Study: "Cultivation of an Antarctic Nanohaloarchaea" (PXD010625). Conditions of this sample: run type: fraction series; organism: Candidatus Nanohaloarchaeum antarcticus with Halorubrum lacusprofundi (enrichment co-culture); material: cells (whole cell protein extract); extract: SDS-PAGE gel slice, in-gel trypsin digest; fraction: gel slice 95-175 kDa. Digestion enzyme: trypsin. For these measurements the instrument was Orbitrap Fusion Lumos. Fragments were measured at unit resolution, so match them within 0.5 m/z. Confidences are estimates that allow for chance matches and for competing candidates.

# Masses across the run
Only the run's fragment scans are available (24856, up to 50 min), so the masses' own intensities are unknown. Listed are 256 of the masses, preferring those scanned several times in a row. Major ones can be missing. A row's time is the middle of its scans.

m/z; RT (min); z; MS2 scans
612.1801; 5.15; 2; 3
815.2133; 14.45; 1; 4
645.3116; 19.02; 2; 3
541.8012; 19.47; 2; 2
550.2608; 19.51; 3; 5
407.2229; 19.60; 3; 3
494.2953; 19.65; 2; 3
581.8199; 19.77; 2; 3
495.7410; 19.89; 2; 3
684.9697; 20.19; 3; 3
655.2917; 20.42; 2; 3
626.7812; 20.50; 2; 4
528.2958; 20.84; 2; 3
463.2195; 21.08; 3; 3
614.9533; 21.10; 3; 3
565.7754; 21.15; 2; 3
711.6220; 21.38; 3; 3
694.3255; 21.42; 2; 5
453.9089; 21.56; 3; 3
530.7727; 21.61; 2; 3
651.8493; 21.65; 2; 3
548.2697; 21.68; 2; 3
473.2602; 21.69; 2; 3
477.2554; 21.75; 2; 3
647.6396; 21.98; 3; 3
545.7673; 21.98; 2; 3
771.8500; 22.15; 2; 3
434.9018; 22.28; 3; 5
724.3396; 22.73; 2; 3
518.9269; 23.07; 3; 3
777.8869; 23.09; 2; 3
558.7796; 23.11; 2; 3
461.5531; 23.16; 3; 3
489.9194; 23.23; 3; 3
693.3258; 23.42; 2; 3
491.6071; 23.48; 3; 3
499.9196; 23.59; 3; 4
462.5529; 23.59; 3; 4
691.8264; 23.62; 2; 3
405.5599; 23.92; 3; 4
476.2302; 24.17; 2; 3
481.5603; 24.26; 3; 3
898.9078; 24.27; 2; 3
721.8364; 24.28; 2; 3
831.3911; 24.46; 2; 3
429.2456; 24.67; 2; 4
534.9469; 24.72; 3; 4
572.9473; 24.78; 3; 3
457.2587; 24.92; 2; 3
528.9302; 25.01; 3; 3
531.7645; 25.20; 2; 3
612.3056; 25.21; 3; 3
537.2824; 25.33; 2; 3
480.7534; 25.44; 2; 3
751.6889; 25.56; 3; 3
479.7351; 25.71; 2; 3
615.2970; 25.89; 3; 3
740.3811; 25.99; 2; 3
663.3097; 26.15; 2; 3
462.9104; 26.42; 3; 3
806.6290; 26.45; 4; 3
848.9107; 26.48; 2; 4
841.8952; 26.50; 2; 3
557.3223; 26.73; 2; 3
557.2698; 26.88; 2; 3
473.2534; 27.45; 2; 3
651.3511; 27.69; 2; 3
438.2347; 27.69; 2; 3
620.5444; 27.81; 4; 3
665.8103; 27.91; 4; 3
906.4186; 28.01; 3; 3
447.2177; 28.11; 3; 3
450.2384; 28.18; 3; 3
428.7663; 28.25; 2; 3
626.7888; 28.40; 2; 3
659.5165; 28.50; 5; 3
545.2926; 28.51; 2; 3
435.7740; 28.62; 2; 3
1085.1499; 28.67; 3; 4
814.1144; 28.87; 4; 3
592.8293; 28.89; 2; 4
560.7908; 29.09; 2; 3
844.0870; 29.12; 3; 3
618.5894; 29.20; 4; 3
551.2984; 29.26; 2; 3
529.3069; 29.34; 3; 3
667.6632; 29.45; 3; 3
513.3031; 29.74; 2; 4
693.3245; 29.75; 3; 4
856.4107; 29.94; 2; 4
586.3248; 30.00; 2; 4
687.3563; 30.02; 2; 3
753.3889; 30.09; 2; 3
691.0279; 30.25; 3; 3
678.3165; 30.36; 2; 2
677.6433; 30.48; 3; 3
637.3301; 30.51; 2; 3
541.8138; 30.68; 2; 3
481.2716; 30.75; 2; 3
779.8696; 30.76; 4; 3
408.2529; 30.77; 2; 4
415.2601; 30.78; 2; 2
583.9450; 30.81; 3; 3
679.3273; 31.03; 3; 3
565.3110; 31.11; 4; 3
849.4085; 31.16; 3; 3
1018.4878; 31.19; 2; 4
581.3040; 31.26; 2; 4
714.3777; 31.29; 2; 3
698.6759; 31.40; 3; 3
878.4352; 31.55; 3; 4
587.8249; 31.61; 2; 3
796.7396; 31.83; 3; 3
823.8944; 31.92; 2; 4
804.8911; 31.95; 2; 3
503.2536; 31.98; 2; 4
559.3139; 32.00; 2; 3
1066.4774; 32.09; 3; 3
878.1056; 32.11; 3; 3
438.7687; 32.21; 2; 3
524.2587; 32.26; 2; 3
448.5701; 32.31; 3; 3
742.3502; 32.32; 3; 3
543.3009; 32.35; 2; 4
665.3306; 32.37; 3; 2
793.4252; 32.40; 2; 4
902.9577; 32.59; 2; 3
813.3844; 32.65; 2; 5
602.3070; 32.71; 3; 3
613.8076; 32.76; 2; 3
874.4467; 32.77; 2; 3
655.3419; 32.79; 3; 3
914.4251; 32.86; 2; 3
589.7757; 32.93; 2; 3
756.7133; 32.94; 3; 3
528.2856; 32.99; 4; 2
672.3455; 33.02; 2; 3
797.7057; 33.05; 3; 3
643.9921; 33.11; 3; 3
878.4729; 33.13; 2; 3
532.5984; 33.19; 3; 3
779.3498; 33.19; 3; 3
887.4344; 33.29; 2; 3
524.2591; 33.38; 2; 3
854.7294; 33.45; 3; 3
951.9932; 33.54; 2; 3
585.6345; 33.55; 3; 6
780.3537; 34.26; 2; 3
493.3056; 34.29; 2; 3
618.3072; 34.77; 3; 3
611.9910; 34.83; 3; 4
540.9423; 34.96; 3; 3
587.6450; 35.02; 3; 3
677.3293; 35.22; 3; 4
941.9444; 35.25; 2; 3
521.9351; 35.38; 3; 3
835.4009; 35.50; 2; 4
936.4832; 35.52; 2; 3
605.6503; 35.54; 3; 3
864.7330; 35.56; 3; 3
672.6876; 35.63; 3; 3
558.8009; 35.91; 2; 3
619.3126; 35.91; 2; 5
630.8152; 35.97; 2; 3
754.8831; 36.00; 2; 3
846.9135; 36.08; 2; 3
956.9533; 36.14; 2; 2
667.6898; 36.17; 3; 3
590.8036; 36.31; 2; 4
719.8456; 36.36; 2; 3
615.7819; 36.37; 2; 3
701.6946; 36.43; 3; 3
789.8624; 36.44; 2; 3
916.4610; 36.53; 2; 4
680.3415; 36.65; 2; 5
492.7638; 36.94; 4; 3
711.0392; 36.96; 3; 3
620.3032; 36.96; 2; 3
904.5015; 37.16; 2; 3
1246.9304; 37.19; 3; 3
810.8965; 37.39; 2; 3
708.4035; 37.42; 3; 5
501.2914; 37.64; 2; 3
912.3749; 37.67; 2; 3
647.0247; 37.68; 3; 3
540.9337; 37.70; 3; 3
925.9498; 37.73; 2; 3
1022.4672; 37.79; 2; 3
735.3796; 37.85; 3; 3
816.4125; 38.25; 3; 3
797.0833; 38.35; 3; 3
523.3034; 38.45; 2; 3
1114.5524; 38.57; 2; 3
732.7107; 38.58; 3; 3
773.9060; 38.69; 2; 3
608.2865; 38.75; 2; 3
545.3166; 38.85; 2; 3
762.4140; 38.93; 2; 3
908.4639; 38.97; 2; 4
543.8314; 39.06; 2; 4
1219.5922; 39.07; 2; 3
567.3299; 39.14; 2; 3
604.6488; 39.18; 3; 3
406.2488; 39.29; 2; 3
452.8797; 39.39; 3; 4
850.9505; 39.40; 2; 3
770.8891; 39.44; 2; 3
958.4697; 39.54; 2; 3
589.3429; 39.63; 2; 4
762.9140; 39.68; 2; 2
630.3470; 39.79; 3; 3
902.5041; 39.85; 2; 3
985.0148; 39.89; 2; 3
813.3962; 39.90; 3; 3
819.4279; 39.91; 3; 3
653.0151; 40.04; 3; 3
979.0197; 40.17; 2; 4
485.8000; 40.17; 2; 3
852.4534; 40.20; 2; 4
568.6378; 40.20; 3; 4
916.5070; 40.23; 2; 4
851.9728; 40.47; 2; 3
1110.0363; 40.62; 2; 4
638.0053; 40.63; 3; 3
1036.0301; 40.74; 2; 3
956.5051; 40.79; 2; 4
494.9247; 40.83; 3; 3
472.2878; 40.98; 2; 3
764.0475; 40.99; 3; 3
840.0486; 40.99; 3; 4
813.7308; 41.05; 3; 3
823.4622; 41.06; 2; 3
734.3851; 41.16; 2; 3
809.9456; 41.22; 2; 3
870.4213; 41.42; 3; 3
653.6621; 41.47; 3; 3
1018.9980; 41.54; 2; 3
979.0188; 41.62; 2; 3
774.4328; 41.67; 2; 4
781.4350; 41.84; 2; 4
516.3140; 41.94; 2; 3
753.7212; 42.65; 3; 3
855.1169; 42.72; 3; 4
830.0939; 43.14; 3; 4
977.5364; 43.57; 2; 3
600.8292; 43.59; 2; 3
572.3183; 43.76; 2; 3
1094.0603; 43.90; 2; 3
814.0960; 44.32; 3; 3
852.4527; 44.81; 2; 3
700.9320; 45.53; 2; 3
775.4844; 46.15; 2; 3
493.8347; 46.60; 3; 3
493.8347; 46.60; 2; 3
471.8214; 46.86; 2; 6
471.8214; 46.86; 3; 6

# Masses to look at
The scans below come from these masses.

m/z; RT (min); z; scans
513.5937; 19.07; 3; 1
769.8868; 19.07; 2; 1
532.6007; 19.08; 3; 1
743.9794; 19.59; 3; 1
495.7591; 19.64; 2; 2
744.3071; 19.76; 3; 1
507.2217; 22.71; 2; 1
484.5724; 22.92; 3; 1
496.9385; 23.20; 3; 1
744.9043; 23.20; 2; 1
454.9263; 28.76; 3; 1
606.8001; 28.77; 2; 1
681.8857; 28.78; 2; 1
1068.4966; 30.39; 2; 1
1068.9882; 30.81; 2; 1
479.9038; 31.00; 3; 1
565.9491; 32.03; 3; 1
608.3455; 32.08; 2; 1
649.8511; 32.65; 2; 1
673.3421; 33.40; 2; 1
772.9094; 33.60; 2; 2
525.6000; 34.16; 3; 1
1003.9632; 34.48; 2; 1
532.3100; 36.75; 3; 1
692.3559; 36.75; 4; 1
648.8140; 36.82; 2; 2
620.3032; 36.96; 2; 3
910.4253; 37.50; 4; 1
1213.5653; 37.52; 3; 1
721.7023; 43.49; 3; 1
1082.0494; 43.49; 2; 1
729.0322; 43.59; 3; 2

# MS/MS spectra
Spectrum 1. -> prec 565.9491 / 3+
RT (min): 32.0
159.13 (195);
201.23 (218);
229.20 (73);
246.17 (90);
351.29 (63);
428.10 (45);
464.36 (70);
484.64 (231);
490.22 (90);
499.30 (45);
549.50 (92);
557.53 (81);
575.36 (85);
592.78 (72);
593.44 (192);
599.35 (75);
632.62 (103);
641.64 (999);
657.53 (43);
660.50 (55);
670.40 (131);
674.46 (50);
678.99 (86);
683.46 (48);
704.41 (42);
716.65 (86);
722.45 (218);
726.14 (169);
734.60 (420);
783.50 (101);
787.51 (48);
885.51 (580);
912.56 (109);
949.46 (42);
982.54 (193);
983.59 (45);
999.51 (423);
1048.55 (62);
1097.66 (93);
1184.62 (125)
Candidate sequences:
1) DIWPSNAEIAHEVSK - almost certain, 99%
What each peak is: 670.40 (y6); 783.50 (y7 +I); 912.56 (y8 +E); 1184.62 (y11 +SNA); 592.78 (y11++); 641.64 (y12++ +P); 428.10 (y12+++); 734.60 (y13++ +W); 490.22 (y13+++); 229.20 (b2 +DI); 632.62 (y12-H2O++); 201.23 (a2); 885.51 (a8); 549.50 (y10++ or b10++); 1097.66 (y10 or b10); 159.13 (imm W)

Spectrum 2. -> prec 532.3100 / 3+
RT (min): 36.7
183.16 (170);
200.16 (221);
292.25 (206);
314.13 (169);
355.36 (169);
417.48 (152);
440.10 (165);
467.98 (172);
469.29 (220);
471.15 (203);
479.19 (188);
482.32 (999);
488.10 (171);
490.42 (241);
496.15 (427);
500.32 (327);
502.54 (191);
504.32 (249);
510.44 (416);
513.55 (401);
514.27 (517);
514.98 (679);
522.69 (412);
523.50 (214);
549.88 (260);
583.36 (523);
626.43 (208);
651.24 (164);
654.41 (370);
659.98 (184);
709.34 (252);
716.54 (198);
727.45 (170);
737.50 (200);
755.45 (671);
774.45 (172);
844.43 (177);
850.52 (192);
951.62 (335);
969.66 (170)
Candidate sequences:
1) AQVDVLTLTATPIPR - almost certain, 99%
What each peak is: 482.32 (y4); 583.36 (y5 +T); 292.25 (y5++); 654.41 (y6 +A); 755.45 (y7 +T); 969.66 (y9 +TL); 200.16 (b2 +AQ); 626.43 (b6); 727.45 (b7 +T); 471.15 (b9++ +LT); 850.52 (y8-H2O); 183.16 (b2-NH3); 355.36 (b7-H2O++)

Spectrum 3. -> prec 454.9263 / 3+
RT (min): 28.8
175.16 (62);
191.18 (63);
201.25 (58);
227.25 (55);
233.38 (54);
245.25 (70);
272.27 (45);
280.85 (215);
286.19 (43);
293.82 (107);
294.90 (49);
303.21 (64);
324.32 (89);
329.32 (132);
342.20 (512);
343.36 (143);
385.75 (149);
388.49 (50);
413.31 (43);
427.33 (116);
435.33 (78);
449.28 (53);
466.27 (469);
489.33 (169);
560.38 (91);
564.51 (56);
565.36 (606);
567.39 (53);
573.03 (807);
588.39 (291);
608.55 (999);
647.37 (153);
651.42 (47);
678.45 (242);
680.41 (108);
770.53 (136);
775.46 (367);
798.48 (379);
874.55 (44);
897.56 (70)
Candidate sequences:
1) FANRVPLVYQR - almost certain, 99%
What each peak is: 175.16 (y1 +R); 303.21 (y2 +Q); 466.27 (y3 +Y); 565.36 (y4 +V); 678.45 (y5 +L); 775.46 (y6 +P); 388.49 (y6++); 874.55 (y7 +V); 573.03 (y9++ +NR); 608.55 (y10++ +A); 489.33 (b4); 245.25 (b4++); 588.39 (b5 +V); 798.48 (b7 +PL); 897.56 (b8 +V); 191.18 (a2); 560.38 (a5); 770.53 (a7)

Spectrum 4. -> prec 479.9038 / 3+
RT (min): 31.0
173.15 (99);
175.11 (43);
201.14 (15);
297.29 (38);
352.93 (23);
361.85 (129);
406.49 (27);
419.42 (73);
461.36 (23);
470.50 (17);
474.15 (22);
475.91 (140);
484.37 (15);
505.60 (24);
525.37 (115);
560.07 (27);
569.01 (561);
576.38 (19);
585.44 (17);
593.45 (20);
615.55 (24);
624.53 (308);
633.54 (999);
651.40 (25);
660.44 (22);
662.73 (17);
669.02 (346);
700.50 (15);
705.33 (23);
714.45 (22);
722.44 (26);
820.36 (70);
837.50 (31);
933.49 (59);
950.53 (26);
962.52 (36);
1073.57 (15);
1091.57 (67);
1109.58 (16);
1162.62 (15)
Candidate sequences:
1) TADSIIDEFRDR - almost certain, 99%
What each peak is: 175.11 (y1 +R); 297.29 (y4++ +FRD); 722.44 (y5 +E); 361.85 (y5++); 837.50 (y6 +D); 419.42 (y6++); 950.53 (y7 +I); 475.91 (y7++); 633.54 (y10++ +DSI); 669.02 (y11++ +A); 173.15 (b2 +TA); 705.33 (y5-NH3); 820.36 (y6-NH3); 933.49 (y7-NH3); 624.53 (y10-H2O++); 474.15 (precursor-H2O+++)

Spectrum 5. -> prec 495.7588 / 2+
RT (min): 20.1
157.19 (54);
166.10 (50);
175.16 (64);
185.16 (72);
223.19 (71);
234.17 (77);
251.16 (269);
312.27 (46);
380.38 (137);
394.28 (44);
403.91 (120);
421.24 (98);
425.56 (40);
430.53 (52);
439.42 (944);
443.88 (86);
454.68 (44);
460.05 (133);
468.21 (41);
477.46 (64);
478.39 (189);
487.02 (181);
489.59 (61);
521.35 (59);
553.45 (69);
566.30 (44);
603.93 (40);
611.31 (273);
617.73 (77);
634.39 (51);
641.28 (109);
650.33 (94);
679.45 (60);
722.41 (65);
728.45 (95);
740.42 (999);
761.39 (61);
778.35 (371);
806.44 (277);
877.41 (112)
Candidate sequences:
1) LHEDAIHR - highly likely, 95%
What each peak is: 175.16 (y1 +R); 312.27 (y2 +H); 611.31 (y5 +DAI); 740.42 (y6 +E); 877.41 (y7 +H); 439.42 (y7++); 251.16 (b2 +LH); 380.38 (b3 +E); 566.30 (b5 +DA); 679.45 (b6 +I); 157.19 (y1-H2O); 722.41 (y6-H2O); 234.17 (b2-NH3); 223.19 (a2); 487.02 (precursor-H2O++)

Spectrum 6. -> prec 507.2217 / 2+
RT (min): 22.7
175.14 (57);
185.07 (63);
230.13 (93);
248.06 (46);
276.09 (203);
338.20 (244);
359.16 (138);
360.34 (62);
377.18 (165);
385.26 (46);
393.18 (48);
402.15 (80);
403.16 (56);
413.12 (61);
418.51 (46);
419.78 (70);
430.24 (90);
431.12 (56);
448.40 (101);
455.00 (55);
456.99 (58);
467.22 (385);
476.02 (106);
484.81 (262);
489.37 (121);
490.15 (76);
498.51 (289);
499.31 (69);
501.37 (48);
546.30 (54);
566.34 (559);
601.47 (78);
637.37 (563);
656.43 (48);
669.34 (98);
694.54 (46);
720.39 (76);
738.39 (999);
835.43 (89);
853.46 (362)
Candidate sequences:
1) C[Carbamidomethyl]DTAVEYR - almost certain, 99%
What each peak is: 175.14 (y1 +R); 338.20 (y2 +Y); 467.22 (y3 +E); 566.34 (y4 +V); 637.37 (y5 +A); 738.39 (y6 +T); 853.46 (y7 +D); 276.09 (b2 +C[Carbamidomethyl]D); 377.18 (b3 +T); 720.39 (y6-H2O); 835.43 (y7-H2O); 359.16 (b3-H2O); 430.24 (b4-H2O); 248.06 (a2); 498.51 (precursor-H2O++)

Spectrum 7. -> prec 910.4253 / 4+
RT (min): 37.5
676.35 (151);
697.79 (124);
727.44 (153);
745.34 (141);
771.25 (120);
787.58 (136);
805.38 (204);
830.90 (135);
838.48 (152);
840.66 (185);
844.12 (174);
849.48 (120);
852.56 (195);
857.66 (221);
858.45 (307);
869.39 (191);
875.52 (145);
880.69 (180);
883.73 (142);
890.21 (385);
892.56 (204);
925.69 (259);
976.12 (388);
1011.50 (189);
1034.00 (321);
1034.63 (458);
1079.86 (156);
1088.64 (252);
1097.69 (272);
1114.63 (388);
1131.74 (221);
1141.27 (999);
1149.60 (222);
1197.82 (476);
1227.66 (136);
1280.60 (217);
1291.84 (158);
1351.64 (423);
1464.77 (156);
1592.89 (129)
Candidate sequences:
1) TTLSDNLLAGAGMISQDTAGEQLAMDTKEDEQER - almost certain, 98%
What each peak is: 676.35 (y5); 805.38 (y6 +E); 1034.63 (y8 +TK); 1149.60 (y9 +D); 1280.60 (y10 +M); 1351.64 (y11 +A); 1464.77 (y12 +L); 1592.89 (y13 +Q); 890.21 (y15++ +GE); 925.69 (y16++ +A); 976.12 (y17++ +T); 1097.69 (y19++ +QD); 1141.27 (y20++ +S); 1197.82 (y21++ +I); 1291.84 (y23++ +GM); 1079.86 (y30+++); 745.34 (b7); 858.45 (b8 +L); 1114.63 (b12); 787.58 (b16++); 727.44 (b7-H2O); 1227.66 (b13-H2O)

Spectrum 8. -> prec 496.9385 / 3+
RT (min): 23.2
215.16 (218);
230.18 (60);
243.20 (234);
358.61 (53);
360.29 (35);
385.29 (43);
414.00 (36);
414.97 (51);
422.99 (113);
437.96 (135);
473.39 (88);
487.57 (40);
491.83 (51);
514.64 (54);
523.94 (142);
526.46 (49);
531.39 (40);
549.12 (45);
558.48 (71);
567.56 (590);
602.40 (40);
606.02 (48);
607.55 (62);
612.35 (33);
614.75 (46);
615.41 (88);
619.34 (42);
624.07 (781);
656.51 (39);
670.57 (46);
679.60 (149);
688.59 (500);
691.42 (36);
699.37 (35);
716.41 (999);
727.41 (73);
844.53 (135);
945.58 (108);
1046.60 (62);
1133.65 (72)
Candidate sequences:
1) IEISTTKPTNTQR - almost certain, 99%
What each peak is: 619.34 (y5); 716.41 (y6 +P); 358.61 (y6++); 844.53 (y7 +K); 422.99 (y7++); 945.58 (y8 +T); 473.39 (y8++); 1046.60 (y9 +T); 523.94 (y9++); 1133.65 (y10 +S); 567.56 (y10++); 624.07 (y11++ +I); 688.59 (y12++ +E); 243.20 (b2 +IE); 602.40 (y5-NH3); 699.37 (y6-NH3); 558.48 (y10-H2O++); 679.60 (y12-H2O++); 215.16 (a2)

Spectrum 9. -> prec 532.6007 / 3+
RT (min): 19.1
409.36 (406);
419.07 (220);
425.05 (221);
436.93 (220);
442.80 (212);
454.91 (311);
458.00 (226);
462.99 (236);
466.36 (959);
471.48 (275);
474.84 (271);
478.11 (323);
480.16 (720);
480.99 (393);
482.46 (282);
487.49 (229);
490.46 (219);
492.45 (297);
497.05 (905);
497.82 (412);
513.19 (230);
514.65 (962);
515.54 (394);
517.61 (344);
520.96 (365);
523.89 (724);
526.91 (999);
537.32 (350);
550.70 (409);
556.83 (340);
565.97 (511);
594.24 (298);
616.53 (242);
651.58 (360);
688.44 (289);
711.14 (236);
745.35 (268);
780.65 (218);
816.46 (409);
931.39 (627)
Candidate sequences:
1) SRDVTEGADKAPH[Carbamidomethyl]R - less likely, 35%
2) SRDVTEGADK[Carbamidomethyl]APHR - less likely, 30%
Too few site-determining ions to place the modification firmly.
What each peak is, taking the likeliest candidate: 466.36 (y3 +PH[Carbamidomethyl]R); 537.32 (y4 +A); 454.91 (y8++); 688.44 (b6); 745.35 (b7 +G); 816.46 (b8 +A); 931.39 (b9 +D); 565.97 (b11++ +KA); 474.84 (b13+++ +PH[Carbamidomethyl]); 526.91 (precursor-H2O+++)

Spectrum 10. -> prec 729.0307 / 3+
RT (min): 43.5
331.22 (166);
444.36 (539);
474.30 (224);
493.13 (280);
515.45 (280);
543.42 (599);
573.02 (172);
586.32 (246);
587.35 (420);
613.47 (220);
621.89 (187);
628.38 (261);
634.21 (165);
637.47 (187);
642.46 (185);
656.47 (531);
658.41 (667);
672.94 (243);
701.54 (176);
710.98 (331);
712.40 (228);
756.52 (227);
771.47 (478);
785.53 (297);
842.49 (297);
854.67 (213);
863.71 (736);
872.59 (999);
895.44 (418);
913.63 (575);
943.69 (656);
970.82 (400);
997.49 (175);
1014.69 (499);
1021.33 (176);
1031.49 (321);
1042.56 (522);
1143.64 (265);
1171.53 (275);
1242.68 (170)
Candidate sequences:
1) SGTDVNEAVFEAASELVIVGR with a sodium ion in place of a proton (+21.982 Da) (unlocalised) - highly likely, 90%
What each peak is: 331.22 (y3 +VGR); 444.36 (y4 +I); 543.42 (y5 +V); 656.47 (y6 +L); 785.53 (y7 +E); 872.59 (y8 +S); 943.69 (y9 +A); 1014.69 (y10 +A); 1143.64 (y11 +E); 863.71 (y16++); 970.82 (y18++ +DV); 1021.33 (y19++ +T); 895.44 (b9); 1042.56 (b10 +F); 1171.53 (b11 +E); 586.32 (b11++); 1242.68 (b12 +A); 621.89 (b12++); 756.52 (b15-H2O++); 854.67 (y16-H2O++ or y8-H2O)

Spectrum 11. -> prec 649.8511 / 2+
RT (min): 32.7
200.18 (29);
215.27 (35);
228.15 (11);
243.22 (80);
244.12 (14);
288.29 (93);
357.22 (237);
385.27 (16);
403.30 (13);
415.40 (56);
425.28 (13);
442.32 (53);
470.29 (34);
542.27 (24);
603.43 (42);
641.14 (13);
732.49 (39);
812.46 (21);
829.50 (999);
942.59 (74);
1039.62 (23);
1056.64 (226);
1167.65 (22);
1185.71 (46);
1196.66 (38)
Candidate sequences:
1) IENLPESIDIR - almost certain, 99%
What each peak is: 288.29 (y2 +IR); 403.30 (y3 +D); 603.43 (y5 +SI); 732.49 (y6 +E); 829.50 (y7 +P); 415.40 (y7++); 942.59 (y8 +L); 1056.64 (y9 +N); 1185.71 (y10 +E); 243.22 (b2 +IE); 357.22 (b3 +N); 470.29 (b4 +L); 385.27 (y3-H2O); 812.46 (y7-NH3); 1039.62 (y9-NH3); 1167.65 (y10-H2O); 215.27 (a2); 442.32 (a4)

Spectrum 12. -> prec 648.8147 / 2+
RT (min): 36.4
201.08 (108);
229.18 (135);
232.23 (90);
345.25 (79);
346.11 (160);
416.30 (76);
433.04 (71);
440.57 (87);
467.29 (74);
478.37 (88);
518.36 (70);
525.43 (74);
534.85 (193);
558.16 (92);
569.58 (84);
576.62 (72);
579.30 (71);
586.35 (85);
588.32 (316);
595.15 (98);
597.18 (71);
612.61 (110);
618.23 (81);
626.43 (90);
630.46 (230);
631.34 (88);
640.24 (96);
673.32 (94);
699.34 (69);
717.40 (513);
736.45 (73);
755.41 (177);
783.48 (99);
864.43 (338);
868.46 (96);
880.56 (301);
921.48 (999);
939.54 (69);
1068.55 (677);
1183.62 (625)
Candidate sequences:
1) IDFGFED[Carbamidomethyl]ALGR - more likely than not, 75%
What each peak is: 232.23 (y2 +GR); 345.25 (y3 +L); 416.30 (y4 +A); 588.32 (y5 +D[Carbamidomethyl]); 717.40 (y6 +E); 864.43 (y7 +F); 433.04 (y7++); 921.48 (y8 +G); 1068.55 (y9 +F); 534.85 (y9++); 1183.62 (y10 +D); 229.18 (b2 +ID); 699.34 (y6-H2O); 201.08 (a2)

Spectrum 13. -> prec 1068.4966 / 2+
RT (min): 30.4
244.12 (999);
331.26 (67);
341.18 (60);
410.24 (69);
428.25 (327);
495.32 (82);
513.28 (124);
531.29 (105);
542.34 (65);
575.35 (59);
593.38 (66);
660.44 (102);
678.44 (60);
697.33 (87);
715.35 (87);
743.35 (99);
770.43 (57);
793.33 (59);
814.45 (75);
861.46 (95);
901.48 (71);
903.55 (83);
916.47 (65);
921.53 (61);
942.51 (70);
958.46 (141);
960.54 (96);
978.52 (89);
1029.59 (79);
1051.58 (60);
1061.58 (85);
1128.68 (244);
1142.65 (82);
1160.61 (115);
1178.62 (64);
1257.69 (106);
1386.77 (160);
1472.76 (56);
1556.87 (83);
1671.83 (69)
Candidate sequences:
1) SITGTAFDQGTVGSAGGSNPSPQ - almost certain, 99%
What each peak is: 244.12 (y2 +PQ); 428.25 (y4 +PS); 542.34 (y5 +N); 743.35 (y8 +GGS); 814.45 (y9 +A); 901.48 (y10 +S); 958.46 (y11 +G); 531.29 (b6); 678.44 (b7 +F); 793.33 (b8 +D); 921.53 (b9 +Q); 978.52 (b10 +G); 1178.62 (b12 +TV); 410.24 (y4-H2O); 341.18 (b4-H2O); 513.28 (b6-H2O); 660.44 (b7-H2O); 903.55 (b9-H2O); 960.54 (b10-H2O); 1061.58 (b11-H2O); 1160.61 (b12-H2O); 1051.58 (a11)

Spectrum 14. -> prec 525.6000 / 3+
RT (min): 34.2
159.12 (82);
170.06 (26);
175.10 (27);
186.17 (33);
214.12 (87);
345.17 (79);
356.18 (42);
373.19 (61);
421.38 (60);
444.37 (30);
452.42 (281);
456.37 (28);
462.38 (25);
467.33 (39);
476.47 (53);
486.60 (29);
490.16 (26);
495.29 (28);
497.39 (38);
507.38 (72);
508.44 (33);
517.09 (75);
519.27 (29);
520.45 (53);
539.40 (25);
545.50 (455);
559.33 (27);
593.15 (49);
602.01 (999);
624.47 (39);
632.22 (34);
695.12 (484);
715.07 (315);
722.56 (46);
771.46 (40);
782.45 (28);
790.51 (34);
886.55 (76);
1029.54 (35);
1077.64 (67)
Candidate sequences:
1) WWIGEPGRGDFVR - almost certain, 99%
What each peak is: 175.10 (y1 +R); 421.38 (y3 +FV); 452.42 (y8++); 517.09 (y9++ +E); 545.50 (y10++ +G); 602.01 (y11++ +I); 695.12 (y12++ +W); 373.19 (b2 +WW); 520.45 (b9++); 519.27 (y4-NH3); 159.12 (imm W)

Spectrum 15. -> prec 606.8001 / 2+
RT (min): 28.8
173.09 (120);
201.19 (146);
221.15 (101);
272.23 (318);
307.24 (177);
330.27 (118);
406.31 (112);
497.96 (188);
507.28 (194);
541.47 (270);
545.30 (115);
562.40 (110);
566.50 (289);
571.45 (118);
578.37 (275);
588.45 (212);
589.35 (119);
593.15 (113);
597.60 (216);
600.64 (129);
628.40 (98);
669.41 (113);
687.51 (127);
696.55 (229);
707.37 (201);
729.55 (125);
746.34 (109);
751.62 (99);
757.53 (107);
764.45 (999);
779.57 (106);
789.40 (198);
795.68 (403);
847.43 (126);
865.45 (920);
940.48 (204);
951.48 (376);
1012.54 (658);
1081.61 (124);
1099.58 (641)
Candidate sequences:
1) LSFTGEATVC[Carbamidomethyl]K - almost certain, 99%
What each peak is: 307.24 (y2 +C[Carbamidomethyl]K); 406.31 (y3 +V); 507.28 (y4 +T); 578.37 (y5 +A); 707.37 (y6 +E); 764.45 (y7 +G); 865.45 (y8 +T); 1012.54 (y9 +F); 1099.58 (y10 +S); 201.19 (b2 +LS); 847.43 (y8-H2O); 497.96 (y9-H2O++); 541.47 (y10-H2O++); 330.27 (b3-H2O); 789.40 (b8-H2O); 173.09 (a2)

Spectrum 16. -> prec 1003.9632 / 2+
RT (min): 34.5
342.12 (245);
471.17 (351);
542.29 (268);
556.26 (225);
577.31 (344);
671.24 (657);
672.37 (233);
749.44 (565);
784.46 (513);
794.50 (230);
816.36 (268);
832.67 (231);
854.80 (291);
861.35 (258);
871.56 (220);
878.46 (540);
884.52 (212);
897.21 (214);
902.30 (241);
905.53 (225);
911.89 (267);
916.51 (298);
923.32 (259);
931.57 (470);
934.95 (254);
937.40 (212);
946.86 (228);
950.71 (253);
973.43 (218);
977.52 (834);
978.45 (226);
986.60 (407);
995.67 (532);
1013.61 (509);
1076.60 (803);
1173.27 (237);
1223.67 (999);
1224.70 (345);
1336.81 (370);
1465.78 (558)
Candidate sequences:
1) DPEEAELFVVEGDSAGGSAK - almost certain, 99%
What each peak is: 577.31 (y7); 749.44 (y9 +GD); 878.46 (y10 +E); 977.52 (y11 +V); 1076.60 (y12 +V); 1223.67 (y13 +F); 1336.81 (y14 +L); 1465.78 (y15 +E); 946.86 (y19++); 342.12 (b3 +DPE); 471.17 (b4 +E); 542.29 (b5 +A); 671.24 (b6 +E); 784.46 (b7 +L); 931.57 (b8 +F); 861.35 (y10-NH3); 672.37 (b6 iso1); 978.45 (y11 iso1); 1224.70 (y13 iso1)

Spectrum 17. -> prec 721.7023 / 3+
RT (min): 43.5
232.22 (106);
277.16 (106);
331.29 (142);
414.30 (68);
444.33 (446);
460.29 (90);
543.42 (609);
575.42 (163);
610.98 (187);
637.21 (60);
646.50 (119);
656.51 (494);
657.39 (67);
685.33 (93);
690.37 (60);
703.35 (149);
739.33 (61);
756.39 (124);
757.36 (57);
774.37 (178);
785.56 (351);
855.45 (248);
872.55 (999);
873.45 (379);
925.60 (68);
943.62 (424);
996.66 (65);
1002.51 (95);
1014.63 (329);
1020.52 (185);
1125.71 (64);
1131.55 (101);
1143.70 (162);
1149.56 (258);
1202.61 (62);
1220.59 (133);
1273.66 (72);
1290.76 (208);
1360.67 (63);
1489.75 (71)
Against scan 10, the neutral mass is about 21.99 Da lighter. Shared peaks include scan 10's y4, y5, y6, y7, y8, y9, y10 and y11. Moved by the same mass, divided by the ion's charge: scan 10's b10 to 1020.52, b11 to 1149.56, b11++ to 575.42, b12 to 1220.59, b12++ to 610.98.
Candidate sequences:
1) SGTDVNEAVFEAASELVIVGR - almost certain, 99%
What each peak is: 232.22 (y2 +GR); 331.29 (y3 +V); 444.33 (y4 +I); 543.42 (y5 +V); 656.51 (y6 +L); 785.56 (y7 +E); 872.55 (y8 +S); 943.62 (y9 +A); 1014.63 (y10 +A); 1143.70 (y11 +E); 1290.76 (y12 +F); 460.29 (b5); 703.35 (b7 +NE); 774.37 (b8 +A); 1020.52 (b10 +VF); 1149.56 (b11 +E); 575.42 (b11++); 1220.59 (b12 +A); 610.98 (b12++); 925.60 (y9-H2O); 996.66 (y10-H2O); 1125.71 (y11-H2O); 685.33 (b7-H2O); 756.39 (b8-H2O); 855.45 (b9-H2O); 1002.51 (b10-H2O); 1131.55 (b11-H2O); 1202.61 (b12-H2O); 1360.67 (b14-H2O); 1489.75 (b15-H2O); 657.39 (y6 iso1)

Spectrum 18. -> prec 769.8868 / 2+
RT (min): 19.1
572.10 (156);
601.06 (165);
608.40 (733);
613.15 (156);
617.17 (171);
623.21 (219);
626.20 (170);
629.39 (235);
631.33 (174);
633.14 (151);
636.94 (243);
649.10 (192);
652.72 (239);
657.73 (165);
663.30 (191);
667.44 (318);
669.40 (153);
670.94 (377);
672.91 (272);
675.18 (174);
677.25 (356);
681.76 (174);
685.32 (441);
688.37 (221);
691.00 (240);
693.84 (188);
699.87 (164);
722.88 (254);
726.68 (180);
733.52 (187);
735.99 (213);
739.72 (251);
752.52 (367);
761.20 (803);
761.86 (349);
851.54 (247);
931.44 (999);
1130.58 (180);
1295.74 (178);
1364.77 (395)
Candidate sequences:
1) SRDVTEGADKAPHR - highly likely, 90%
What each peak is: 608.40 (y5); 851.54 (y8 +GAD); 1295.74 (y12); 726.68 (y13++ +R); 688.37 (b6); 931.44 (b9 +GAD); 1130.58 (b11 +KA); 1364.77 (b13 +PH); 761.20 (precursor-H2O++); 761.86 (precursor-NH3++)

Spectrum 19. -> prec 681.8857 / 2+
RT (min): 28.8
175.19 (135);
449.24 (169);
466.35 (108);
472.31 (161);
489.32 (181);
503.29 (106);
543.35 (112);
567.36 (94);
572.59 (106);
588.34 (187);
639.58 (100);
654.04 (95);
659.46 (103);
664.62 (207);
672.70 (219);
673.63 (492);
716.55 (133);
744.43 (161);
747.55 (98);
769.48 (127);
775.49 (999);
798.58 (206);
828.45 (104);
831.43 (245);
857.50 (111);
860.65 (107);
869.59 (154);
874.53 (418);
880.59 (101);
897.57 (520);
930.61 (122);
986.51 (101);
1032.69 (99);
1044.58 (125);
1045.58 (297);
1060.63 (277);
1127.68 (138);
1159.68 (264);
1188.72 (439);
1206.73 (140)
Same neutral mass as scan 3, at another charge and at about the same time. The peaks in common include that scan's b4, b5, b7, b8, y1, y3, y6 and y7.
Candidate sequences:
1) FANRVPLVYQR - almost certain, 99%
What each peak is: 175.19 (y1 +R); 466.35 (y3 +YQ); 775.49 (y6 +PLV); 874.53 (y7 +V); 489.32 (b4); 588.34 (b5 +V); 798.58 (b7 +PL); 897.57 (b8 +V); 1060.63 (b9 +Y); 1188.72 (b10 +Q); 449.24 (y3-NH3); 857.50 (y7-NH3); 1127.68 (y9-NH3); 472.31 (b4-NH3); 880.59 (b8-NH3); 869.59 (a8); 1032.69 (a9)

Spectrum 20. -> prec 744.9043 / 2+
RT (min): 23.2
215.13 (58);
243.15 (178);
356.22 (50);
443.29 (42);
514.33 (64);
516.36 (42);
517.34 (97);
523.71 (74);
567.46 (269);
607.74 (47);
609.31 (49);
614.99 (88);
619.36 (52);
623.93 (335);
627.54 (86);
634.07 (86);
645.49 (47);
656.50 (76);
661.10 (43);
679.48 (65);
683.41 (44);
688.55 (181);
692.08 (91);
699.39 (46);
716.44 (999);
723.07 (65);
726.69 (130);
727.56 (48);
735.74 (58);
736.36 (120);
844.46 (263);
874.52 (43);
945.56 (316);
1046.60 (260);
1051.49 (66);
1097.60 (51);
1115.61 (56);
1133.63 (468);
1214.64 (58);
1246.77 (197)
The same neutral mass as scan 8, in a different charge state and at about the same time. Shared peaks include scan 8's y6, y7, y8, y9, y10, y10++, y11++ and y12++.
Candidate sequences:
1) IEISTTKPTNTQR - almost certain, 99%
What each peak is: 619.36 (y5); 716.44 (y6 +P); 844.46 (y7 +K); 945.56 (y8 +T); 1046.60 (y9 +T); 1133.63 (y10 +S); 567.46 (y10++); 1246.77 (y11 +I); 623.93 (y11++); 688.55 (y12++ +E); 243.15 (b2 +IE); 356.22 (b3 +I); 443.29 (b4 +S); 645.49 (b6 +TT); 699.39 (y6-NH3); 1115.61 (y10-H2O); 614.99 (y11-H2O++); 679.48 (y12-H2O++); 215.13 (a2); 516.36 (a5)

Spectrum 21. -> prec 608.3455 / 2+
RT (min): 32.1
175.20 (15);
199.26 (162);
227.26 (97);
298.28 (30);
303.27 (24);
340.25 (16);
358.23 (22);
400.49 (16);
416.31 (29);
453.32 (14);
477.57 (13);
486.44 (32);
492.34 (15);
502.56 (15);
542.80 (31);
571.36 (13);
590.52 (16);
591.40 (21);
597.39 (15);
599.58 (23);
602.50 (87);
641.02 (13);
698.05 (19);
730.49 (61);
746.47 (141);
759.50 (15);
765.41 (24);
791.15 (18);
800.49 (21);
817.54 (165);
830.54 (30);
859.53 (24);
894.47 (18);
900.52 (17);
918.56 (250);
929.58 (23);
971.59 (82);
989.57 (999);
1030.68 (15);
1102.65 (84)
Candidate sequences:
1) IIATSQWLQR - almost certain, 99%
What each peak is: 175.20 (y1 +R); 303.27 (y2 +Q); 416.31 (y3 +L); 602.50 (y4 +W); 730.49 (y5 +Q); 817.54 (y6 +S); 918.56 (y7 +T); 989.57 (y8 +A); 1102.65 (y9 +I); 227.26 (b2 +II); 298.28 (b3 +A); 486.44 (b5 +TS); 900.52 (y7-H2O); 971.59 (y8-H2O); 542.80 (y9-H2O++); 199.26 (a2); 599.58 (precursor-H2O++)

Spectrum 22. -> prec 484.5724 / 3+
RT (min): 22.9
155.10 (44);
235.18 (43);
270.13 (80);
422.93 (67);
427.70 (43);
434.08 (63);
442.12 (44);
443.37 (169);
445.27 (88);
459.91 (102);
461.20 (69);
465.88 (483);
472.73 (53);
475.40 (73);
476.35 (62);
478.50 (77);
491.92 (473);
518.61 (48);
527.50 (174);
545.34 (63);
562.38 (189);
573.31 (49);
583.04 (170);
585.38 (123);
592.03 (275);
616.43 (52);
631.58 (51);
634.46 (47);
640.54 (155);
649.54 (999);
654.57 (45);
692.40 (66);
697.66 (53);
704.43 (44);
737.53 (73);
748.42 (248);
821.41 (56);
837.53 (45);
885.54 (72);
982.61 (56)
Candidate sequences:
1) GPDEAPHWTTGRK - almost certain, 99%
What each peak is: 461.20 (y4); 562.38 (y5 +T); 748.42 (y6 +W); 885.54 (y7 +H); 443.37 (y7++); 982.61 (y8 +P); 491.92 (y8++); 527.50 (y9++ +A); 592.03 (y10++ +E); 649.54 (y11++ +D); 465.88 (y12+++ +P); 155.10 (b2 +GP); 270.13 (b3 +D); 704.43 (b7); 545.34 (y5-NH3); 583.04 (y10-H2O++); 640.54 (y11-H2O++); 459.91 (y12-H2O+++ or y12-NH3+++)

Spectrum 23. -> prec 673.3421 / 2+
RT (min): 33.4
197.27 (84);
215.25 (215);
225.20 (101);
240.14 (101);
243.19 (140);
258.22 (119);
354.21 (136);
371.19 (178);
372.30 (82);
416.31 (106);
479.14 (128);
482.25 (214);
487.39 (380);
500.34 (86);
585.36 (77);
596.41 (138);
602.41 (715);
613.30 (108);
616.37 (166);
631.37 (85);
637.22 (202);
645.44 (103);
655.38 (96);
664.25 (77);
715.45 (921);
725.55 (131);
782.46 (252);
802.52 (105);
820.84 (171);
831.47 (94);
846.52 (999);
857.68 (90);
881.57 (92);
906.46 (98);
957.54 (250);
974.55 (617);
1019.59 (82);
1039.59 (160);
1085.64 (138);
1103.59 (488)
Candidate sequences:
1) ELEQMLDAQIR - almost certain, 99%
What each peak is: 416.31 (y3 +QIR); 487.39 (y4 +A); 602.41 (y5 +D); 715.45 (y6 +L); 846.52 (y7 +M); 974.55 (y8 +Q); 1103.59 (y9 +E); 243.19 (b2 +EL); 500.34 (b4 +EQ); 631.37 (b5 +M); 585.36 (y5-NH3); 957.54 (y8-NH3); 225.20 (b2-H2O); 354.21 (b3-H2O); 482.25 (b4-H2O); 613.30 (b5-H2O); 215.25 (a2); 831.47 (a7); 664.25 (precursor-H2O++)

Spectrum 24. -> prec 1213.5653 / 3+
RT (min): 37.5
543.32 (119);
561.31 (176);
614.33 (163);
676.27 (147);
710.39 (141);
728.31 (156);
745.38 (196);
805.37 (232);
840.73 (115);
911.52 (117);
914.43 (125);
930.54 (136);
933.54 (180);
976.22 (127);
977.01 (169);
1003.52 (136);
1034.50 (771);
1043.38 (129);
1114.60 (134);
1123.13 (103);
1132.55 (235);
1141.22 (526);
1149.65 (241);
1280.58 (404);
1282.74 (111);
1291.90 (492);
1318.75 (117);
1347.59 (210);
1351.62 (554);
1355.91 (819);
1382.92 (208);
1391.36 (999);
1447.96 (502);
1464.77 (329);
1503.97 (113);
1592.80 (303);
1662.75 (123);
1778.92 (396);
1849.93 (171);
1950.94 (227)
Same neutral mass as scan 7, at another charge and at about the same time. Shared peaks include scan 7's y9, y10, y11, y12, y13, y17++, y20++ and y23++.
Candidate sequences:
1) TTLSDNLLAGAGMISQDTAGEQLAMDTKEDEQER - highly likely, 95%
What each peak is: 561.31 (y4); 676.27 (y5 +D); 805.37 (y6 +E); 933.54 (y7 +K); 1034.50 (y8 +T); 1149.65 (y9 +D); 1280.58 (y10 +M); 1351.62 (y11 +A); 1464.77 (y12 +L); 1592.80 (y13 +Q); 1778.92 (y15 +GE); 1849.93 (y16 +A); 1950.94 (y17 +T); 976.22 (y17++); 1141.22 (y20++ +SQD); 1291.90 (y23++ +GMI); 1355.91 (y25++ +GA); 1391.36 (y26++ +A); 1447.96 (y27++ +L); 1003.52 (y28+++ +L); 1662.75 (y31++ +SDN); 745.38 (b7); 1114.60 (b12); 543.32 (y4-H2O); 1282.74 (y23-H2O++); 614.33 (b6-H2O); 728.31 (b7-NH3); 911.52 (b9-H2O)

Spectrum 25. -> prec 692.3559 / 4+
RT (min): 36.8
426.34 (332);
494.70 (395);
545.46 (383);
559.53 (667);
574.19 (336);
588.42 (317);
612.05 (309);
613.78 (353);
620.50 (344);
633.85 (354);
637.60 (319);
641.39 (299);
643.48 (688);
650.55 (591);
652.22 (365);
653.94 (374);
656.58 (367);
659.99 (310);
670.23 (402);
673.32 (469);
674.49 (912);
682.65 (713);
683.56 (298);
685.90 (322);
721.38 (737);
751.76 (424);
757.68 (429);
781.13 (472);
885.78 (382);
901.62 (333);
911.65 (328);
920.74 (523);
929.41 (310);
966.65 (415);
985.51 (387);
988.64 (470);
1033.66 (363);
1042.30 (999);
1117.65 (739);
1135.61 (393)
Candidate sequences:
1) SPQIAWDQGTQIHSVPDAIAEAM[Oxidation]KR at M+1 - more likely than not, 70%
What each peak is: 650.55 (y5); 721.38 (y6 +A); 1117.65 (y10); 920.74 (y17++); 1042.30 (y19++ +DQ); 781.13 (y21+++ +AW); 426.34 (b4); 966.65 (b18++)

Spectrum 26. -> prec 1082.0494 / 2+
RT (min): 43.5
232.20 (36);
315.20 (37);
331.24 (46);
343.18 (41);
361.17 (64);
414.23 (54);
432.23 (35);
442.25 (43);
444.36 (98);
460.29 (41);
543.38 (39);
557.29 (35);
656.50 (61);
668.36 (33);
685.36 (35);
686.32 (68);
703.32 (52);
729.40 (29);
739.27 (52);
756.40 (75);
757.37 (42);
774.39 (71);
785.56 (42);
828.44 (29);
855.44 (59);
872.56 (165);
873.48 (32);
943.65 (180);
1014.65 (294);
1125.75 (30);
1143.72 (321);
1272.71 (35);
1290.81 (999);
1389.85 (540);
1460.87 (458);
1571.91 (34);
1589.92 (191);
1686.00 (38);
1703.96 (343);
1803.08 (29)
The same neutral mass as scan 17, in a different charge state and at about the same time. The peaks in common include scan 17's y5, y6, y7, y8, y9, y10, y11 and y12.
Candidate sequences:
1) SGTDVNEAVFEAASELVIVGR - almost certain, 99%
What each peak is: 232.20 (y2 +GR); 331.24 (y3 +V); 444.36 (y4 +I); 543.38 (y5 +V); 656.50 (y6 +L); 785.56 (y7 +E); 872.56 (y8 +S); 943.65 (y9 +A); 1014.65 (y10 +A); 1143.72 (y11 +E); 1290.81 (y12 +F); 1389.85 (y13 +V); 1460.87 (y14 +A); 1589.92 (y15 +E); 1703.96 (y16 +N); 1803.08 (y17 +V); 361.17 (b4); 460.29 (b5 +V); 703.32 (b7 +NE); 774.39 (b8 +A); 873.48 (b9 +V); 1125.75 (y11-H2O); 1272.71 (y12-H2O); 1571.91 (y15-H2O); 1686.00 (y16-H2O); 343.18 (b4-H2O); 442.25 (b5-H2O); 557.29 (b6-NH3); 685.36 (b7-H2O); 686.32 (b7-NH3); 756.40 (b8-H2O); 855.44 (b9-H2O); 432.23 (a5)

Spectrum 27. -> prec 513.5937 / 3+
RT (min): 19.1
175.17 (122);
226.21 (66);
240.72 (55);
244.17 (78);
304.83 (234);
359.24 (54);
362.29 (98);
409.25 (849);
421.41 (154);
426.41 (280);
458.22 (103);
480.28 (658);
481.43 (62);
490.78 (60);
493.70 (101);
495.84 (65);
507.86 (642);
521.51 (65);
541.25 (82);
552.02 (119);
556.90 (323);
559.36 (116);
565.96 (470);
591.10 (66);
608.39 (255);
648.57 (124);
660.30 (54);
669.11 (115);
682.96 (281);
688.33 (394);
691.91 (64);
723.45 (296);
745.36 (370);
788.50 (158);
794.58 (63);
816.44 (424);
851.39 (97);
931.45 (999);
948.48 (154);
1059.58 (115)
Same neutral mass as scan 18, at another charge and at about the same time. Recurring here: scan 18's b6, b9, y5 and y8.
Candidate sequences:
1) SRDVTEGADKAPHR - almost certain, 99%
What each peak is: 175.17 (y1 +R); 409.25 (y3 +PH); 480.28 (y4 +A); 240.72 (y4++); 608.39 (y5 +K); 304.83 (y5++); 723.45 (y6 +D); 362.29 (y6++); 794.58 (y7 +A); 851.39 (y8 +G); 426.41 (y8++); 490.78 (y9++ +E); 591.10 (y11++ +VT); 648.57 (y12++ +D); 244.17 (b2 +SR); 359.24 (b3 +D); 458.22 (b4 +V); 559.36 (b5 +T); 688.33 (b6 +E); 745.36 (b7 +G); 816.44 (b8 +A); 931.45 (b9 +D); 1059.58 (b10 +K); 565.96 (b11++ +A); 682.96 (b13++ +PH); 226.21 (b2-H2O); 521.51 (b10-H2O++); 556.90 (b11-H2O++); 660.30 (a6); 541.25 (y10++ or b5-H2O); 507.86 (precursor-H2O+++); 481.43 (y4 iso1)

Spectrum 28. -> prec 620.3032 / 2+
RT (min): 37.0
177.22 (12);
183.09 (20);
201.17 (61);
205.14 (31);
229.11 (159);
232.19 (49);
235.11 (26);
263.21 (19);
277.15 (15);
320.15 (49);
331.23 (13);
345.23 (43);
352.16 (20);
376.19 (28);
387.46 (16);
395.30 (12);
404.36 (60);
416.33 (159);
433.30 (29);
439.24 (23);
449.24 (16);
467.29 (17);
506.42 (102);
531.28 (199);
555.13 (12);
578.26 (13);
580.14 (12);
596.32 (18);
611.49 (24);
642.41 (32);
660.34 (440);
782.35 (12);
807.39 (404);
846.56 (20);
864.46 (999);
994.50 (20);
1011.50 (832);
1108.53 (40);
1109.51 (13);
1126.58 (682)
Candidate sequences:
1) IDFGFEDALGR - almost certain, 99%
What each peak is: 232.19 (y2 +GR); 345.23 (y3 +L); 416.33 (y4 +A); 531.28 (y5 +D); 660.34 (y6 +E); 807.39 (y7 +F); 404.36 (y7++); 864.46 (y8 +G); 1011.50 (y9 +F); 506.42 (y9++); 1126.58 (y10 +D); 229.11 (b2 +ID); 376.19 (b3 +F); 433.30 (b4 +G); 642.41 (y6-H2O); 1108.53 (y10-H2O); 201.17 (a2); 611.49 (precursor-H2O++)

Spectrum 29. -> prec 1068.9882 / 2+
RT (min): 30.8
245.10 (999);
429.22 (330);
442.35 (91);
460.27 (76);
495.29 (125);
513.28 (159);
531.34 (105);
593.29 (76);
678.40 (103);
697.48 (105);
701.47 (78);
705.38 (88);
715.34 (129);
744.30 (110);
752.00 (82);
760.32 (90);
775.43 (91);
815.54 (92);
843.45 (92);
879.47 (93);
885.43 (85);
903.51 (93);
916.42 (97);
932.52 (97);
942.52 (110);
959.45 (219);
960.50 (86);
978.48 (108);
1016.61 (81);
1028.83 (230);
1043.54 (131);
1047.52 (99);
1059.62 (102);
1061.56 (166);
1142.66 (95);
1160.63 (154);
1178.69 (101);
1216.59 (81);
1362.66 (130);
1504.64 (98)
Compared with scan 13, the neutral mass is about 0.98 Da heavier. Shared peaks include scan 13's b6, b7, b10 and b12.
Candidate sequences:
1) SITGTAFDQGTVGSAGGSNPSPQ[Deamidated] - more likely than not, 80%
What each peak is: 245.10 (y2 +PQ[Deamidated]); 429.22 (y4 +PS); 744.30 (y8); 815.54 (y9 +A); 959.45 (y11 +GS); 1216.59 (y14 +GTV); 460.27 (b5); 531.34 (b6 +A); 678.40 (b7 +F); 978.48 (b10 +DQG); 1178.69 (b12 +TV); 885.43 (y10-NH3); 442.35 (b5-H2O); 513.28 (b6-H2O); 775.43 (b8-H2O); 903.51 (b9-H2O); 1061.56 (b11-H2O); 1160.63 (b12-H2O)

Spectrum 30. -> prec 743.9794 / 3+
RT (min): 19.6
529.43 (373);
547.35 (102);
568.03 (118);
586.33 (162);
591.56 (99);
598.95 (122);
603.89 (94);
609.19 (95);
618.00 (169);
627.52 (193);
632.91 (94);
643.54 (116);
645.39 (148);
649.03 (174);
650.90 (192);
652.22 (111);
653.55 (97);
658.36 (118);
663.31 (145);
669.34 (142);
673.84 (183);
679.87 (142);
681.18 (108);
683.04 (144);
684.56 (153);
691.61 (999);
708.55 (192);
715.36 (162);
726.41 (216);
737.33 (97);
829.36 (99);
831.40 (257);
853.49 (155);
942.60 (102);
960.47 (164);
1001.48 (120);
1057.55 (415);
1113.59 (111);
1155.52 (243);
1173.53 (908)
Candidate sequences:
1) ERGGADENGDGDPEGGAKGNAAGE - highly likely, 90%
What each peak is: 831.40 (y10); 960.47 (y11 +E); 1057.55 (y12 +P); 529.43 (y12++); 586.33 (b6); 715.36 (b7 +E); 829.36 (b8 +N); 1001.48 (b10 +GD); 1173.53 (b12 +GD); 942.60 (b20++); 691.61 (b14-H2O++); 1155.52 (b12-H2O or y13-NH3)

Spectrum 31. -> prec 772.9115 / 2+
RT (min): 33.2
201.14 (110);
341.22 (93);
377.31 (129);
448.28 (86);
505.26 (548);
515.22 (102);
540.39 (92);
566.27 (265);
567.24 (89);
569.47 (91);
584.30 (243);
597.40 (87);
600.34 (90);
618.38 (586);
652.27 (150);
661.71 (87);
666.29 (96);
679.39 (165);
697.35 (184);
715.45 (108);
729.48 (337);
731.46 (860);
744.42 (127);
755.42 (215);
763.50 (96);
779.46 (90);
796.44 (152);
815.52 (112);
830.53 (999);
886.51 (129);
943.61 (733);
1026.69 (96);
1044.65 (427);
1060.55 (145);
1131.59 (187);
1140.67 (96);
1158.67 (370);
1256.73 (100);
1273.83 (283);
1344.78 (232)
Candidate sequences:
1) EAADNTLVIIGATEK - almost certain, 99%
What each peak is: 377.31 (y3 +TEK); 448.28 (y4 +A); 505.26 (y5 +G); 618.38 (y6 +I); 731.46 (y7 +I); 830.53 (y8 +V); 943.61 (y9 +L); 1044.65 (y10 +T); 1158.67 (y11 +N); 1273.83 (y12 +D); 1344.78 (y13 +A); 201.14 (b2 +EA); 715.45 (b7); 600.34 (y6-H2O); 1026.69 (y10-H2O); 1256.73 (y12-NH3); 584.30 (b6-H2O); 697.35 (b7-H2O); 796.44 (b8-H2O); 1140.67 (y11-H2O or a12)

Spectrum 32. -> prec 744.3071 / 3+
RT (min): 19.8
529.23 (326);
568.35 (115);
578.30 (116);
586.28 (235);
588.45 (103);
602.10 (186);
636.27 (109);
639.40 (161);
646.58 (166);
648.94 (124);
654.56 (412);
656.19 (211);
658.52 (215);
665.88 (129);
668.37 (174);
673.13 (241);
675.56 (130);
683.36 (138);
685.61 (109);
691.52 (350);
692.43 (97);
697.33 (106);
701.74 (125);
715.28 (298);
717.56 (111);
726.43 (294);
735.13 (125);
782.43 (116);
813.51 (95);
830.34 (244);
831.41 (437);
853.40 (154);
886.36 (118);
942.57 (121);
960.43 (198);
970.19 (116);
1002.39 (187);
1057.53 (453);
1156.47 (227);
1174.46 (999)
Compared with scan 30, this peptide measures about 0.98 Da heavier. The peaks in common include that scan's b6, b7, y10, y11, y12 and y12++.
Candidate sequences:
1) ERGGADEN[Deamidated]GDGDPEGGAKGNAAGE - highly likely, 95%
What each peak is: 831.41 (y10); 960.43 (y11 +E); 1057.53 (y12 +P); 529.23 (y12++); 673.13 (y15++ +DGD); 586.28 (b6); 715.28 (b7 +E); 830.34 (b8 +N[Deamidated]); 1002.39 (b10 +GD); 1174.46 (b12 +GD); 636.27 (b13++ +P); 886.36 (b19++); 568.35 (b6-H2O); 697.33 (b7-H2O); 1156.47 (b12-H2O)

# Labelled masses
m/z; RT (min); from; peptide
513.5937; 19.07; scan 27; SRDVTEGADKAPHR
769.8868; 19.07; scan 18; SRDVTEGADKAPHR
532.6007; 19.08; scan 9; SRDVTEGADKAPH[Carbamidomethyl]R (only a guess)
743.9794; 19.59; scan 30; ERGGADENGDGDPEGGAKGNAAGE
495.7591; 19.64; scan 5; LHEDAIHR
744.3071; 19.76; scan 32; ERGGADEN[Deamidated]GDGDPEGGAKGNAAGE
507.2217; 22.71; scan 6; C[Carbamidomethyl]DTAVEYR
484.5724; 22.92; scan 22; GPDEAPHWTTGRK
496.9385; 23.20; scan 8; IEISTTKPTNTQR
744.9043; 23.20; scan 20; IEISTTKPTNTQR
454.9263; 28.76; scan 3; FANRVPLVYQR
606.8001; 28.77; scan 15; LSFTGEATVC[Carbamidomethyl]K
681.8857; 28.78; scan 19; FANRVPLVYQR
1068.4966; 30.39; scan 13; SITGTAFDQGTVGSAGGSNPSPQ
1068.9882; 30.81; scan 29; SITGTAFDQGTVGSAGGSNPSPQ[Deamidated] (uncertain)
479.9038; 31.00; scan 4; TADSIIDEFRDR
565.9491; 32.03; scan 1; DIWPSNAEIAHEVSK
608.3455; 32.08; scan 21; IIATSQWLQR
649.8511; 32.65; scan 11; IENLPESIDIR
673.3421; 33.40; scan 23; ELEQMLDAQIR
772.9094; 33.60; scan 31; EAADNTLVIIGATEK
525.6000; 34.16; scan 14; WWIGEPGRGDFVR
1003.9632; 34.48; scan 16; DPEEAELFVVEGDSAGGSAK
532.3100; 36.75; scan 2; AQVDVLTLTATPIPR
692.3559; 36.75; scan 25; SPQIAWDQGTQIHSVPDAIAEAM[Oxidation]KR at M+1 (uncertain)
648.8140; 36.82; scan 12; IDFGFED[Carbamidomethyl]ALGR (uncertain)
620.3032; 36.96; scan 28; IDFGFEDALGR
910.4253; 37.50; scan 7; TTLSDNLLAGAGMISQDTAGEQLAMDTKEDEQER
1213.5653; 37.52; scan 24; TTLSDNLLAGAGMISQDTAGEQLAMDTKEDEQER
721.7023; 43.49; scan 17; SGTDVNEAVFEAASELVIVGR
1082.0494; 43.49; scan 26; SGTDVNEAVFEAASELVIVGR
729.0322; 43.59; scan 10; SGTDVNEAVFEAASELVIVGR plus a sodium ion in place of a proton (+21.982 Da), site not determined